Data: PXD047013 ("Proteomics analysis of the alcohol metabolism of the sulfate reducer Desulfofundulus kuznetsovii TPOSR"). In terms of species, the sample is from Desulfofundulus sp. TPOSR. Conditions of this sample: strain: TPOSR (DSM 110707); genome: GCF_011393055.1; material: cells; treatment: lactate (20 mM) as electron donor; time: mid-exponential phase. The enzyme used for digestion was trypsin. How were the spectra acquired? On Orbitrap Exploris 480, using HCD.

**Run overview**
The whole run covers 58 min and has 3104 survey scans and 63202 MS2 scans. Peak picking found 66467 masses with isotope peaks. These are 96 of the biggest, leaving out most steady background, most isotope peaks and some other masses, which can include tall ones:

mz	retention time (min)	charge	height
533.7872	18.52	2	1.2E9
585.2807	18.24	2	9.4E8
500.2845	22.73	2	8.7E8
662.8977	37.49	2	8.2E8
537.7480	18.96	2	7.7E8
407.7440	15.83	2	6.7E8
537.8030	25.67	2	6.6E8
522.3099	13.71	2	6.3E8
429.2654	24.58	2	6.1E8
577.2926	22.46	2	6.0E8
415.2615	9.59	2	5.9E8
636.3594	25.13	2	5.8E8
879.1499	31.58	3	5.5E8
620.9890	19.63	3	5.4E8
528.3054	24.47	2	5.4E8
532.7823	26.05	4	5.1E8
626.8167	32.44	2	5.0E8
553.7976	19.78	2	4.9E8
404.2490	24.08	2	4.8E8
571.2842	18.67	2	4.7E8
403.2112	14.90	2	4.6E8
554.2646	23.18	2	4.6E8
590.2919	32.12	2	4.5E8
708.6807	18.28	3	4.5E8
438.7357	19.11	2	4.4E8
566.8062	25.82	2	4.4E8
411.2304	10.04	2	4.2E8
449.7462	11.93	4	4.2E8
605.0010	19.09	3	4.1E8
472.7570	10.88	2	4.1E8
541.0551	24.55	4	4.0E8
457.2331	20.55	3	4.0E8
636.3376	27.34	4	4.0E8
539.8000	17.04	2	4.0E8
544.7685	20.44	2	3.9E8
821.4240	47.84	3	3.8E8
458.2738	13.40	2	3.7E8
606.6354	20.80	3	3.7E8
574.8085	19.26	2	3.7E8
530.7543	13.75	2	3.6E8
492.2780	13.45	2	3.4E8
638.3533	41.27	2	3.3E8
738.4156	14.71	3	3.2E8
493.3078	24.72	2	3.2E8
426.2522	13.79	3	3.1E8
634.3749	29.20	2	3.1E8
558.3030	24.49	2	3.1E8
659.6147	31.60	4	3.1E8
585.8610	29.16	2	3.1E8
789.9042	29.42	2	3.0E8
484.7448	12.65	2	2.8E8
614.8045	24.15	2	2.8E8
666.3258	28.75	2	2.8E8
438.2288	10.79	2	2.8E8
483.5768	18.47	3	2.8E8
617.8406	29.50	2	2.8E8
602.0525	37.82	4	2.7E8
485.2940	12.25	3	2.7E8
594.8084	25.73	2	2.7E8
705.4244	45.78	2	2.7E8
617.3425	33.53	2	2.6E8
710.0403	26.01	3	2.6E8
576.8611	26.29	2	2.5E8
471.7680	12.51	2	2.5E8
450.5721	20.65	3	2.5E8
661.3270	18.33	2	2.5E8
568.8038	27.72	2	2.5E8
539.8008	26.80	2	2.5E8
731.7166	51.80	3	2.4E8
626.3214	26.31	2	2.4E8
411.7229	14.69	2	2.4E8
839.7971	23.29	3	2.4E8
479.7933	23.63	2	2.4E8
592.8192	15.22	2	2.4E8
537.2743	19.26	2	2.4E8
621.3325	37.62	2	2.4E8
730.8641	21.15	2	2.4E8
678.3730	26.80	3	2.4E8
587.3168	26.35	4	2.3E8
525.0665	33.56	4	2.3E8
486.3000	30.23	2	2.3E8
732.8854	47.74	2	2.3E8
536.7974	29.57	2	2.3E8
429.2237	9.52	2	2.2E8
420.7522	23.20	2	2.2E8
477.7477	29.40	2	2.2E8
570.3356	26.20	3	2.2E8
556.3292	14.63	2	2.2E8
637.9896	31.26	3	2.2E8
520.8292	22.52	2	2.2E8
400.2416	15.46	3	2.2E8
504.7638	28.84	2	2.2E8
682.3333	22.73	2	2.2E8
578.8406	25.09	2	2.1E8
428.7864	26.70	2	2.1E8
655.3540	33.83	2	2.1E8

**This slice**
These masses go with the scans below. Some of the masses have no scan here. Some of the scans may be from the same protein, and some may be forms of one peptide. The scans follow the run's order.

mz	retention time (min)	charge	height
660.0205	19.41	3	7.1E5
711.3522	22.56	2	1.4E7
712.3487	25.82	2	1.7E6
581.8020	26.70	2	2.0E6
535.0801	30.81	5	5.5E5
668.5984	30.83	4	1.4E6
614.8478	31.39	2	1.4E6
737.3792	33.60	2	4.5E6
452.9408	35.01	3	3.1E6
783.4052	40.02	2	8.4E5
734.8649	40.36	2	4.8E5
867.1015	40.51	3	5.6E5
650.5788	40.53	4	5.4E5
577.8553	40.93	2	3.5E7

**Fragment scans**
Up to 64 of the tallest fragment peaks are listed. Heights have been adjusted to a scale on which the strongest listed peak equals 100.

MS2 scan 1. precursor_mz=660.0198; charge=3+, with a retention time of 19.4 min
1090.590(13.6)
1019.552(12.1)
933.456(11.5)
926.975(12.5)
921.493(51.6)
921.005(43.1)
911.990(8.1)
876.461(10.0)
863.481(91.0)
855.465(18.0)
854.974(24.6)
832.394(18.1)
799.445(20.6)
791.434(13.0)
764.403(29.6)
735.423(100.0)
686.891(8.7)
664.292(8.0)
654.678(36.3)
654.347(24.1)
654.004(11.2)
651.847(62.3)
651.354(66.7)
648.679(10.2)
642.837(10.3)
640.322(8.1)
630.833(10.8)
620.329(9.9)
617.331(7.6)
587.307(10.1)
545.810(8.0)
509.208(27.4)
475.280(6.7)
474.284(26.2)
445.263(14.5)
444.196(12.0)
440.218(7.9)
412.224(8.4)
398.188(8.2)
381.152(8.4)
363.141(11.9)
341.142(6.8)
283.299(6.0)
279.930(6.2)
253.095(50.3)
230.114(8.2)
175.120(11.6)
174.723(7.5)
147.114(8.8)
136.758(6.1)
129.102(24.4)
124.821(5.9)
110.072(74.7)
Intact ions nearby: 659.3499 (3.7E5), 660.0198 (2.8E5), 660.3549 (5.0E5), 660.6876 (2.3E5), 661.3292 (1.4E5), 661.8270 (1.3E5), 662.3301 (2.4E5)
Possible peptides: {"HDQQPLGLAEIRPGHPGR": 0.90}
Assignments:
m/z 735.423: y14++
m/z 863.481: y16++
m/z 110.072: H immonium
m/z 253.095: b2+
m/z 921.005: y17++
m/z 654.678: prec-NH3+++ isotope
m/z 509.208: b4+
m/z 854.974: y16-NH3++
m/z 654.347: prec-NH3+++
m/z 799.445: y15++
m/z 445.263: y8++
m/z 363.141: b3-H2O+
m/z 175.120: y1+
m/z 654.004: prec-H2O+++
m/z 620.329: y6+
m/z 686.891: y13++
m/z 381.152: b3+
m/z 911.990: y17-H2O++

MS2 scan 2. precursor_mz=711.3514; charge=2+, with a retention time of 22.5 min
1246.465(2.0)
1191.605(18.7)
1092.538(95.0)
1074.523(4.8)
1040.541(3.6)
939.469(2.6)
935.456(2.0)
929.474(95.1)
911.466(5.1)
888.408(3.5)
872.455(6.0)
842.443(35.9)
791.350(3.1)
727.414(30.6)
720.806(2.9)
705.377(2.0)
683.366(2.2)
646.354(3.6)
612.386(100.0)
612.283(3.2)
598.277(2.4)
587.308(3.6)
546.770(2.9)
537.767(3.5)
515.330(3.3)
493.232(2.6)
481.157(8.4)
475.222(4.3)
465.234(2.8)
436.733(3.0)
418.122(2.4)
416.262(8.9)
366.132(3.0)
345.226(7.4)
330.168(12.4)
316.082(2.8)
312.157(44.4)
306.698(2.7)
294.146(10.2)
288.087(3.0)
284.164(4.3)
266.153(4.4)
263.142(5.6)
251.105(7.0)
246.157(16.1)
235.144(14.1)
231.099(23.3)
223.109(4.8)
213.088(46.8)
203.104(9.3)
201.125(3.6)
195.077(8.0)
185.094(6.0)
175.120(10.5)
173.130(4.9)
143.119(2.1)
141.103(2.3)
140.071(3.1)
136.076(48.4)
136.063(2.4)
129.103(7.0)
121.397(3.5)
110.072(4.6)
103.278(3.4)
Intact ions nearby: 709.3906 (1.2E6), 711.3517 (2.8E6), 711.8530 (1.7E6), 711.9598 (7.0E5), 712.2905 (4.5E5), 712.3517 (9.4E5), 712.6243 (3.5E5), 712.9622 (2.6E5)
Possible peptides: {"ETVYSDDPVAVAR": 0.99}
Assignments:
m/z 612.386: y6+
m/z 929.474: y9+
m/z 1092.538: y10+
m/z 136.076: Y immonium
m/z 213.088: b2-H2O+
m/z 312.157: b3-H2O+
m/z 842.443: y8+
m/z 727.414: y7+
m/z 231.099: b2+
m/z 1191.605: y11+
m/z 246.157: y2+
m/z 235.144: int. VY-CO
m/z 330.168: b3+
m/z 175.120: y1+
m/z 203.104: a2+
m/z 416.262: y4+
m/z 481.157: int. YSDD
m/z 345.226: y3+
m/z 251.105: int. YS
m/z 263.142: int. VY
m/z 911.466: y9-H2O+
m/z 173.130: int. TV-CO
m/z 223.109: int. YS-CO
m/z 1074.523: y10-H2O+
m/z 475.222: b4-H2O+
m/z 201.125: int. TV
m/z 537.767: y10-H2O++
m/z 515.330: y5+
m/z 366.132: int. YSD
m/z 546.770: y10++
m/z 465.234: a4+
m/z 306.698: y6++
m/z 493.232: b4+

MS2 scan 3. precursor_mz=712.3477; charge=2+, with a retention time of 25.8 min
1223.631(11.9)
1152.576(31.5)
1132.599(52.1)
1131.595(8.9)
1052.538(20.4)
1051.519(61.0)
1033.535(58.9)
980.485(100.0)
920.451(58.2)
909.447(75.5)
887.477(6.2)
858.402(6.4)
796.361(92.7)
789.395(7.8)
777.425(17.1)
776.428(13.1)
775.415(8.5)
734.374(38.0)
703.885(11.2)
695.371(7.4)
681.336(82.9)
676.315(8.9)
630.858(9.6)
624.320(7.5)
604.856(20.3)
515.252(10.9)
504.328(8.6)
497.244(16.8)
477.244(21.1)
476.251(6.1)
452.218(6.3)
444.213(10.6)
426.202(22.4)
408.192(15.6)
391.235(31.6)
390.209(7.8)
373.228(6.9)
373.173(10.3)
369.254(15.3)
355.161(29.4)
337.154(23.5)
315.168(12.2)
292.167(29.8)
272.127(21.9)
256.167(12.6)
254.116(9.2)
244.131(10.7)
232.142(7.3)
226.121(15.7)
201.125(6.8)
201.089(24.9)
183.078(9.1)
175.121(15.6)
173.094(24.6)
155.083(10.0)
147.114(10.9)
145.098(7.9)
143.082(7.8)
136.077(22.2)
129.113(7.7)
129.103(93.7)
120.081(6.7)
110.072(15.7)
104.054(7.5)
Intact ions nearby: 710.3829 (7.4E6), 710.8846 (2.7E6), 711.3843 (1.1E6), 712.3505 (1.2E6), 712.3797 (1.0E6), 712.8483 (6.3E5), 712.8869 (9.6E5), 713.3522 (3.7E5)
Possible peptides: {"EAATAALDGFSGTGR": 0.99}
Assignments:
m/z 980.485: y10+
m/z 796.361: y8+
m/z 681.336: y7+
m/z 909.447: y9+
m/z 1051.519: y11+
m/z 1152.576: y12+
m/z 355.161: b4-H2O+
m/z 201.089: b2+
m/z 173.094: a2+
m/z 426.202: b5-H2O+
m/z 272.127: b3+
m/z 477.244: y5+
m/z 497.244: b6-H2O+
m/z 175.121: y1+
m/z 256.167: int. AAL
m/z 315.168: int. AATA
m/z 1223.631: y13+
m/z 515.252: b6+
m/z 244.131: a3+
m/z 444.213: b5+
m/z 373.173: b4+
m/z 254.116: b3-H2O+
m/z 183.078: b2-H2O+
m/z 143.082: int. AA
m/z 390.209: y4+
m/z 129.113: R immonium
m/z 624.320: y6+
m/z 232.142: y2+
m/z 120.081: F immonium

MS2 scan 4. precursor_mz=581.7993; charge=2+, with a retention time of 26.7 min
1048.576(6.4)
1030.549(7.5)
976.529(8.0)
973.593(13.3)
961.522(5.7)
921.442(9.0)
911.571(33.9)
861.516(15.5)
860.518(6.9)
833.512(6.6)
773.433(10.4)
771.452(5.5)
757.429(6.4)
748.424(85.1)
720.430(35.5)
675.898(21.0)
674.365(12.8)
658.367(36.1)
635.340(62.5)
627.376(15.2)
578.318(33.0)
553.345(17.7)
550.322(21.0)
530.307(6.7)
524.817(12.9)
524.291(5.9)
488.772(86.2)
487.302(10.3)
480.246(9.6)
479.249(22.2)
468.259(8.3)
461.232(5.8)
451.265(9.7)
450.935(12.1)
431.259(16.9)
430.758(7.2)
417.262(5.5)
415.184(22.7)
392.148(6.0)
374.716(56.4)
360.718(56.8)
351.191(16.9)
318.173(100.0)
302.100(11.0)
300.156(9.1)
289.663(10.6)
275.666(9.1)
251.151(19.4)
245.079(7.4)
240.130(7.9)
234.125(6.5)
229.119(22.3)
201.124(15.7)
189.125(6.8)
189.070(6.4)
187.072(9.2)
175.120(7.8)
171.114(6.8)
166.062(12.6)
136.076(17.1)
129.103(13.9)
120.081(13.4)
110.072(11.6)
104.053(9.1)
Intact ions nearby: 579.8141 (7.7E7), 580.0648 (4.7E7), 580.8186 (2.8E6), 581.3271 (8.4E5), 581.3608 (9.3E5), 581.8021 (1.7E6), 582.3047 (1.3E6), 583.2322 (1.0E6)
Possible peptides: {"EDFIGAAGINR": 0.90}
Assignments:
m/z 658.367: y7+
m/z 120.081: F immonium
m/z 175.120: y1+
m/z 245.079: b2+
m/z 530.307: y5+
m/z 392.148: b3+
m/z 771.452: y8+

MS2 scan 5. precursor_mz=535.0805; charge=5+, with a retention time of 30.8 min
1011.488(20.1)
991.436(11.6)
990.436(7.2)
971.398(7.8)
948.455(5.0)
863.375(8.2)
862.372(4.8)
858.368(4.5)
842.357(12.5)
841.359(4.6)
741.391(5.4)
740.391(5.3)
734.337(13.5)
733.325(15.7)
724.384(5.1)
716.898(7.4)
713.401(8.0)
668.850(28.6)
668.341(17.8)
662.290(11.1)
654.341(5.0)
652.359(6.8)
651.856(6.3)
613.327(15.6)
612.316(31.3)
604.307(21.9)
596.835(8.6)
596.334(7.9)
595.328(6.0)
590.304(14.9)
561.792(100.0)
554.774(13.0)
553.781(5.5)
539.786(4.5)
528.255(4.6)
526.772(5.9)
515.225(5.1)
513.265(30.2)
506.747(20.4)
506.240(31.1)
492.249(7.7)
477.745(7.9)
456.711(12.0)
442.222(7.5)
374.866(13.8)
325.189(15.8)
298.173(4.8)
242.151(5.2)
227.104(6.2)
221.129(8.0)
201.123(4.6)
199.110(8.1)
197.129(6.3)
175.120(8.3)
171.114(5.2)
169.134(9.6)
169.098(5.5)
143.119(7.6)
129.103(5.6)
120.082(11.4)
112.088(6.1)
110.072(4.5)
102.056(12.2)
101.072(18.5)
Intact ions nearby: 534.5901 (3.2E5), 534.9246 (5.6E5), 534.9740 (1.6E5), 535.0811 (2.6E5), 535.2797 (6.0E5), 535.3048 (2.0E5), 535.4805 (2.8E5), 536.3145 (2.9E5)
Possible peptides: {"TFHNAFHGVPVQITPAMLDTYRR": 0.99}
Assignments:
m/z 561.792: y9++
m/z 612.316: y10++
m/z 506.240: b9++
m/z 513.265: y8++
m/z 668.850: y11++
m/z 604.307: b11++
m/z 1011.488: b9+
m/z 101.072: Q immonium
m/z 668.341: b12++
m/z 325.189: int. PVQ
m/z 374.866: y9+++
m/z 554.774: b10++
m/z 456.711: b8++
m/z 120.082: F immonium
m/z 169.134: int. VP-CO
m/z 175.120: y1+
m/z 199.110: int. TP
m/z 221.129: a2+
m/z 477.745: y7++
m/z 197.129: int. VP
m/z 112.088: R-NH3 immonium
m/z 595.328: y4+
m/z 169.098: int. PA
m/z 171.114: int. TP-CO
m/z 242.151: int. QI
m/z 724.384: y12-NH3++
m/z 298.173: y4++
m/z 110.072: H immonium

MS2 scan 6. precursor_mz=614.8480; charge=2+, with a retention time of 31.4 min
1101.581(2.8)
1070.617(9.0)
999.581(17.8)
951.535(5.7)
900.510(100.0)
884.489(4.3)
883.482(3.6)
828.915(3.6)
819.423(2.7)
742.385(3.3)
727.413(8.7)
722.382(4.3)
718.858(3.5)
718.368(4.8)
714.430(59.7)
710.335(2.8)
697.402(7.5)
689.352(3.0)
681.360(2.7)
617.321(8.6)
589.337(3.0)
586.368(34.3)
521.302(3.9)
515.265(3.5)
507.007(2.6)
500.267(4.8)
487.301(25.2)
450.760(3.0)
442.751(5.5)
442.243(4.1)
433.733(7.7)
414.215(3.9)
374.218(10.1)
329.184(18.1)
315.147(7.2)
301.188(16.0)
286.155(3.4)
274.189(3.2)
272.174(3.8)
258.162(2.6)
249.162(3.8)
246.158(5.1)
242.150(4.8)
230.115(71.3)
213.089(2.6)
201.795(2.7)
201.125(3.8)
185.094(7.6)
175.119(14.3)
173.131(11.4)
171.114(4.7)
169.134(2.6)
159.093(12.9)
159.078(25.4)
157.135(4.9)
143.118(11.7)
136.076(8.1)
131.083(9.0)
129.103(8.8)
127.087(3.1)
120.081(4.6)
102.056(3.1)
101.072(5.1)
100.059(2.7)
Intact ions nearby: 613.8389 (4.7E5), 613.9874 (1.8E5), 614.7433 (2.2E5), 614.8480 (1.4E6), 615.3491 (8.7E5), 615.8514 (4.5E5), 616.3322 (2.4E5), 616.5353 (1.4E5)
Possible peptides: {"SAAVWQVIQAR": 0.99}
Assignments:
m/z 900.510: y7+
m/z 230.115: b3+
m/z 714.430: y6+
m/z 586.368: y5+
m/z 159.078: b2+
m/z 487.301: y4+
m/z 329.184: b4+
m/z 999.581: y8+
m/z 301.188: a4+
m/z 175.119: y1+
m/z 159.093: W immonium
m/z 143.118: int. AV-CO
m/z 374.218: y3+
m/z 1070.617: y9+
m/z 131.083: a2+
m/z 697.402: y6-NH3+
m/z 315.147: int. WQ
m/z 101.072: Q immonium
m/z 246.158: y2+
m/z 242.150: int. IQ
m/z 171.114: int. AV
m/z 442.243: y7-NH3++
m/z 414.215: int. VWQ
m/z 883.482: y7-NH3+
m/z 515.265: b5+
m/z 286.155: int. VW
m/z 742.385: b7+
m/z 450.760: y7++
m/z 258.162: int. VW-CO

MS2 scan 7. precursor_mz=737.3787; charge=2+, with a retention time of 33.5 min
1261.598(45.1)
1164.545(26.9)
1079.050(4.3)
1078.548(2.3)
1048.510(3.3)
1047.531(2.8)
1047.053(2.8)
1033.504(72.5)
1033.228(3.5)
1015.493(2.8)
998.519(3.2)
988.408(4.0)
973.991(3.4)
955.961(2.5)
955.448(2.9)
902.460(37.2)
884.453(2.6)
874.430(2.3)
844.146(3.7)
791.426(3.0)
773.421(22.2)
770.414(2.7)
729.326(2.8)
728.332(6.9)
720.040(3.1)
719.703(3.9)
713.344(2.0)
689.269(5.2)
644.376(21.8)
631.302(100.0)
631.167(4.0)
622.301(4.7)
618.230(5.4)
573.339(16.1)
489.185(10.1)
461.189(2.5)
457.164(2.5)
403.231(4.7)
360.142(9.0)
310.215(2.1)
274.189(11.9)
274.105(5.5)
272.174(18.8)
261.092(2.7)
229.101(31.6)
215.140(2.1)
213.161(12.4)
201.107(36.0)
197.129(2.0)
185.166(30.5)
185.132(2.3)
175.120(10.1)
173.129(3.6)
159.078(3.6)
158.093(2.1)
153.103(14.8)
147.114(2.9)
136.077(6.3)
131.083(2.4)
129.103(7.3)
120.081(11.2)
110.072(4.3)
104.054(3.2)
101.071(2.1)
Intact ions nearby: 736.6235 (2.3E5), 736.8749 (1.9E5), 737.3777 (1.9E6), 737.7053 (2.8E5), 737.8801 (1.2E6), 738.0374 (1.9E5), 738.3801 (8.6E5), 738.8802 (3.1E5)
Possible peptides: {"LVPMMQ(+0.98)EAGLEVR": 0.99}
Assignments:
m/z 631.302: y11++
m/z 1033.504: y9+
m/z 1261.598: y11+
m/z 902.460: y8+
m/z 201.107: int. PM-CO
m/z 229.101: int. PM
m/z 185.166: a2+
m/z 1164.545: y10+
m/z 773.421: y7+
m/z 644.376: y6+
m/z 573.339: y5+
m/z 213.161: b2+
m/z 274.189: y2+
m/z 175.120: y1+
m/z 489.185: int. PMMQ(+0.98)
m/z 360.142: int. PMM
m/z 618.230: int. PMMQ(+0.98)E
m/z 689.269: int. PMMQ(+0.98)EA
m/z 403.231: y3+
m/z 622.301: y11-H2O++
m/z 104.054: M immonium
m/z 1015.493: y9-H2O+
m/z 261.092: int. MQ(+0.98)
m/z 884.453: y8-H2O+
m/z 310.215: b3+
m/z 158.093: y1-NH3+
m/z 197.129: int. VP

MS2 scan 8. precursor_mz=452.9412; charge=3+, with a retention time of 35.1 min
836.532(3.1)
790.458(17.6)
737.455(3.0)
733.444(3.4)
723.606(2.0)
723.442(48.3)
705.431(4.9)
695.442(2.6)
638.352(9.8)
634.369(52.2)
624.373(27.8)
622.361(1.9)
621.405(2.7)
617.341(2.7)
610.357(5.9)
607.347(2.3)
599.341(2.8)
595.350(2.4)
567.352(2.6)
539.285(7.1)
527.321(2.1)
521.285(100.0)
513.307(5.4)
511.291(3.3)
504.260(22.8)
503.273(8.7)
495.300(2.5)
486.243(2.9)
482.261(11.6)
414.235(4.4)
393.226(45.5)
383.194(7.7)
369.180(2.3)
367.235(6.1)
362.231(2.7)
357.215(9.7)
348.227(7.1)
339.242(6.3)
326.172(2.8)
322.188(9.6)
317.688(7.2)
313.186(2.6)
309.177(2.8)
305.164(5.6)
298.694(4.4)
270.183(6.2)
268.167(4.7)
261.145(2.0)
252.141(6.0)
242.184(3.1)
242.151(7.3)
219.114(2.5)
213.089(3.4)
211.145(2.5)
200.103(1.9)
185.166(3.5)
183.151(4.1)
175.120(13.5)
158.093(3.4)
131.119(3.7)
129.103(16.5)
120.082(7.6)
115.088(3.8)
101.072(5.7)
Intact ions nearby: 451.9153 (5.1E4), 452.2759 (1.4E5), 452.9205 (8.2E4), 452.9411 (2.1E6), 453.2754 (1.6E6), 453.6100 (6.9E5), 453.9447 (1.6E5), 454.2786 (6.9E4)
Possible peptides: unidentified

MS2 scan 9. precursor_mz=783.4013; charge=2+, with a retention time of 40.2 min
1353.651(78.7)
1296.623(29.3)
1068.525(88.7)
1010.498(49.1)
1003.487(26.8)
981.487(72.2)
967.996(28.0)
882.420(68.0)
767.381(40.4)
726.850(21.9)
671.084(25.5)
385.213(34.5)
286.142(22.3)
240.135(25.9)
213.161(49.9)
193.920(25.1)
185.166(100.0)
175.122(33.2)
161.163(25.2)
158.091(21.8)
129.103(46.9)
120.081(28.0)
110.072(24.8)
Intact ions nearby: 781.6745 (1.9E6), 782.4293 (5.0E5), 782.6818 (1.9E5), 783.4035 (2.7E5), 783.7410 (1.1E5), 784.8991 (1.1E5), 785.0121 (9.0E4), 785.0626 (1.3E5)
Possible peptides: {"LVGDLSVDTGTWFR": 0.90}
Assignments:
m/z 185.166: a2+
m/z 1068.525: y9+
m/z 1353.651: y12+
m/z 981.487: y8+
m/z 882.420: y7+
m/z 213.161: b2+
m/z 767.381: y6+
m/z 385.213: b4+
m/z 175.122: y1+
m/z 1296.623: y11+
m/z 120.081: F immonium
m/z 286.142: int. GDL
m/z 726.850: y13++
m/z 158.091: y1-NH3+

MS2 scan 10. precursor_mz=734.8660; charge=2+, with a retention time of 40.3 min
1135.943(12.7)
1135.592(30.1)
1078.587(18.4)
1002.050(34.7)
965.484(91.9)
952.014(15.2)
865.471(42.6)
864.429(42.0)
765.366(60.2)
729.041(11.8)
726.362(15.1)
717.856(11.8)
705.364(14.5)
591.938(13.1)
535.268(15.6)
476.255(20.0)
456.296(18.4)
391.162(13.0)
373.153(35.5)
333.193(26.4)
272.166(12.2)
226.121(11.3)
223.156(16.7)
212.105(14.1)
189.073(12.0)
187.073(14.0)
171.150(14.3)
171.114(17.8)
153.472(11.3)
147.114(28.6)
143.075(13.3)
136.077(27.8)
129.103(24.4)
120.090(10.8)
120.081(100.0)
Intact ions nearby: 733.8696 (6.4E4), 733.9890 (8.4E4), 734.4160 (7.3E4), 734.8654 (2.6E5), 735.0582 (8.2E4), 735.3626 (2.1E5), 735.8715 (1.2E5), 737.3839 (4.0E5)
Possible peptides: {"EGFGLTVTEAMWK": 0.99}
Assignments:
m/z 120.081: F immonium
m/z 965.484: y8+
m/z 765.366: y6+
m/z 864.429: y7+
m/z 373.153: b4-H2O+
m/z 1135.592: y10+
m/z 147.114: y1+
m/z 333.193: y2+
m/z 129.103: y1-H2O+
m/z 171.114: int. GL
m/z 535.268: y4+
m/z 726.362: prec-NH3++
m/z 187.073: b2+
m/z 391.162: b4+

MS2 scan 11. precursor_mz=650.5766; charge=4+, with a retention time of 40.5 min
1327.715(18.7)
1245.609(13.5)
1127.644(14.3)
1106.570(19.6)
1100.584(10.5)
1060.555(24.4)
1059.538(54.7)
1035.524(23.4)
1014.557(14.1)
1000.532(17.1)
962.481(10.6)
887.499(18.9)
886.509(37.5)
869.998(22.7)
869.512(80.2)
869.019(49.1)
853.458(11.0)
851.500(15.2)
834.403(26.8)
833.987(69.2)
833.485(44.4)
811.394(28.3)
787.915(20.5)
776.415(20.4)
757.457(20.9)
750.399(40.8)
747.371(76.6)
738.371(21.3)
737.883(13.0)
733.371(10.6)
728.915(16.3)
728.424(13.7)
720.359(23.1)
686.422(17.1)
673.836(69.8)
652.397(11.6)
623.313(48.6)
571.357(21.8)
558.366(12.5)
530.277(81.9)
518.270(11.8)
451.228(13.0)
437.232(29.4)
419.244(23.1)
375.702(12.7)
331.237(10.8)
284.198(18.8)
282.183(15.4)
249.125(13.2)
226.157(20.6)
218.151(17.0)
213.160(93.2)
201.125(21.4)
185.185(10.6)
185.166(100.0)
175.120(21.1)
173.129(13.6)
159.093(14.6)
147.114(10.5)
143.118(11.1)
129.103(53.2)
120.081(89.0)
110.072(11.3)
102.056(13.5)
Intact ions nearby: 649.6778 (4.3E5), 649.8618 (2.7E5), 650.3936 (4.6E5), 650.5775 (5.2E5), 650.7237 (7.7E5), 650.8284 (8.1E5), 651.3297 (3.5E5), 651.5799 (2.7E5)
Possible peptides: {"WLHVVDLDGAFTGEPKNWDMIR": 0.99}
Assignments:
m/z 120.081: F immonium
m/z 530.277: y8++
m/z 747.371: y12++
m/z 673.836: y11++
m/z 1059.538: y8+
m/z 623.313: y10++
m/z 750.399: b6+
m/z 437.232: b3+
m/z 811.394: y14++
m/z 834.403: y6+
m/z 1035.524: b9+
m/z 419.244: y3+
m/z 720.359: y5+
m/z 738.371: y12-H2O++
m/z 175.120: y1+
m/z 226.157: int. PK
m/z 1106.570: b10+
m/z 159.093: W immonium
m/z 1245.609: y10+
m/z 102.056: E immonium
m/z 249.125: int. FT
m/z 375.702: b6++
m/z 518.270: b9++
m/z 110.072: H immonium
m/z 962.481: y7+

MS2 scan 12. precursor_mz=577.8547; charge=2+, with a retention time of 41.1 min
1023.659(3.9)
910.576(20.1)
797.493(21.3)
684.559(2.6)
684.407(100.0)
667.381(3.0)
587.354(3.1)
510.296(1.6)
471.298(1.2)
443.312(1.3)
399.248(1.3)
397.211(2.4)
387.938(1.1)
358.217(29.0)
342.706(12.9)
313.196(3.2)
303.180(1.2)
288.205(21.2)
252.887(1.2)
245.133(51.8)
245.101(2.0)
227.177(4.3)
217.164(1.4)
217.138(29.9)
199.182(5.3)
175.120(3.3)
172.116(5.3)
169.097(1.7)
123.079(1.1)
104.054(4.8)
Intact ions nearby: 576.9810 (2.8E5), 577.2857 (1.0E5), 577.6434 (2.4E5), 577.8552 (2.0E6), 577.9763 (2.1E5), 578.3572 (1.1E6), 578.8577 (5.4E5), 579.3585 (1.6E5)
Possible peptides: {"MLIIPAIDLR": 0.99}
Assignments:
m/z 684.407: y6+
m/z 245.133: b2+
m/z 217.138: a2+
m/z 358.217: b3+
m/z 797.493: y7+
m/z 288.205: y2+
m/z 910.576: y8+
m/z 342.706: y6++
m/z 199.182: int. LI-CO
m/z 104.054: M immonium
m/z 227.177: int. LI
m/z 1023.659: y9+
m/z 175.120: y1+
m/z 587.354: y5+
m/z 667.381: y6-NH3+
m/z 397.211: int. PAID
m/z 169.097: int. PA
m/z 510.296: int. PAIDL
m/z 399.248: y7++
m/z 471.298: b4+

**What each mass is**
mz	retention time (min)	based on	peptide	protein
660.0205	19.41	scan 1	HDQQPLGLAEIRPGHPGR	Trehalose synthase (ADP-glucose) (A0A1M6AI09)
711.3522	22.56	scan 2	ETVYSDDPVAVAR	hisA
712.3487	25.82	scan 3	EAATAALDGFSGTGR	priA
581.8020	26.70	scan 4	EDFIGAAGINR	Fumarate reductase iron-sulfur subunit (A0A1M6FHK2)
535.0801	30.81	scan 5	TFHNAFHGVPVQITPAMLDTYRR	Trehalose synthase (ADP-glucose) (A0A1M6AI09)
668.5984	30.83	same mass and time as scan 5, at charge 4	TFHNAFHGVPVQITPAMLDTYRR	Trehalose synthase (ADP-glucose) (A0A1M6AI09)
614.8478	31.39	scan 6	SAAVWQVIQAR	priA
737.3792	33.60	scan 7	LVPMMQ(+0.98)EAGLEVR	Trehalose synthase (ADP-glucose) (A0A1M6AI09)
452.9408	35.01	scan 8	unknown	-
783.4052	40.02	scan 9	LVGDLSVDTGTWFR	Fumarate reductase iron-sulfur subunit (A0A1M6FHK2)
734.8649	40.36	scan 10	EGFGLTVTEAMWK	Trehalose synthase (ADP-glucose) (A0A1M6AI09)
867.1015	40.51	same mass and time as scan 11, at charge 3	WLHVVDLDGAFTGEPKNWDMIR	hisA
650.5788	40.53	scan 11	WLHVVDLDGAFTGEPKNWDMIR	hisA
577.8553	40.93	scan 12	MLIIPAIDLR	hisA

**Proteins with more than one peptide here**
- Scans 1, 5, 7 and 10: 4 peptides of Trehalose synthase (ADP-glucose) (SAMN02745219_00154, A0A1M6AI09, Desulfofundulus thermosubterraneus). These scans cover residues 50-62, 78-100, 119-136 and 309-321 of its 402 residues.
- Scans 2, 11 and 12: 3 peptides of 1-(5-phosphoribosyl)-5-[(5-phosphoribosylamino)methylideneamino] imidazole-4-carboxamide isomerase (hisA, A0A1M6IUJ5, Desulfofundulus thermosubterraneus). These scans cover residues 1-10, 25-37 and 46-67 of its 248 residues.
- Scans 3 and 6: 2 peptides of Replication restart protein PriA (priA, A0A1M6BQB5, Desulfofundulus thermosubterraneus). These scans cover residues 133-143 and 703-717 of its 733 residues.
- Scans 4 and 9: 2 peptides of Fumarate reductase iron-sulfur subunit (SAMN02745219_01470, A0A1M6FHK2, Desulfofundulus thermosubterraneus). These scans cover residues 99-112 and 168-178 of its 249 residues.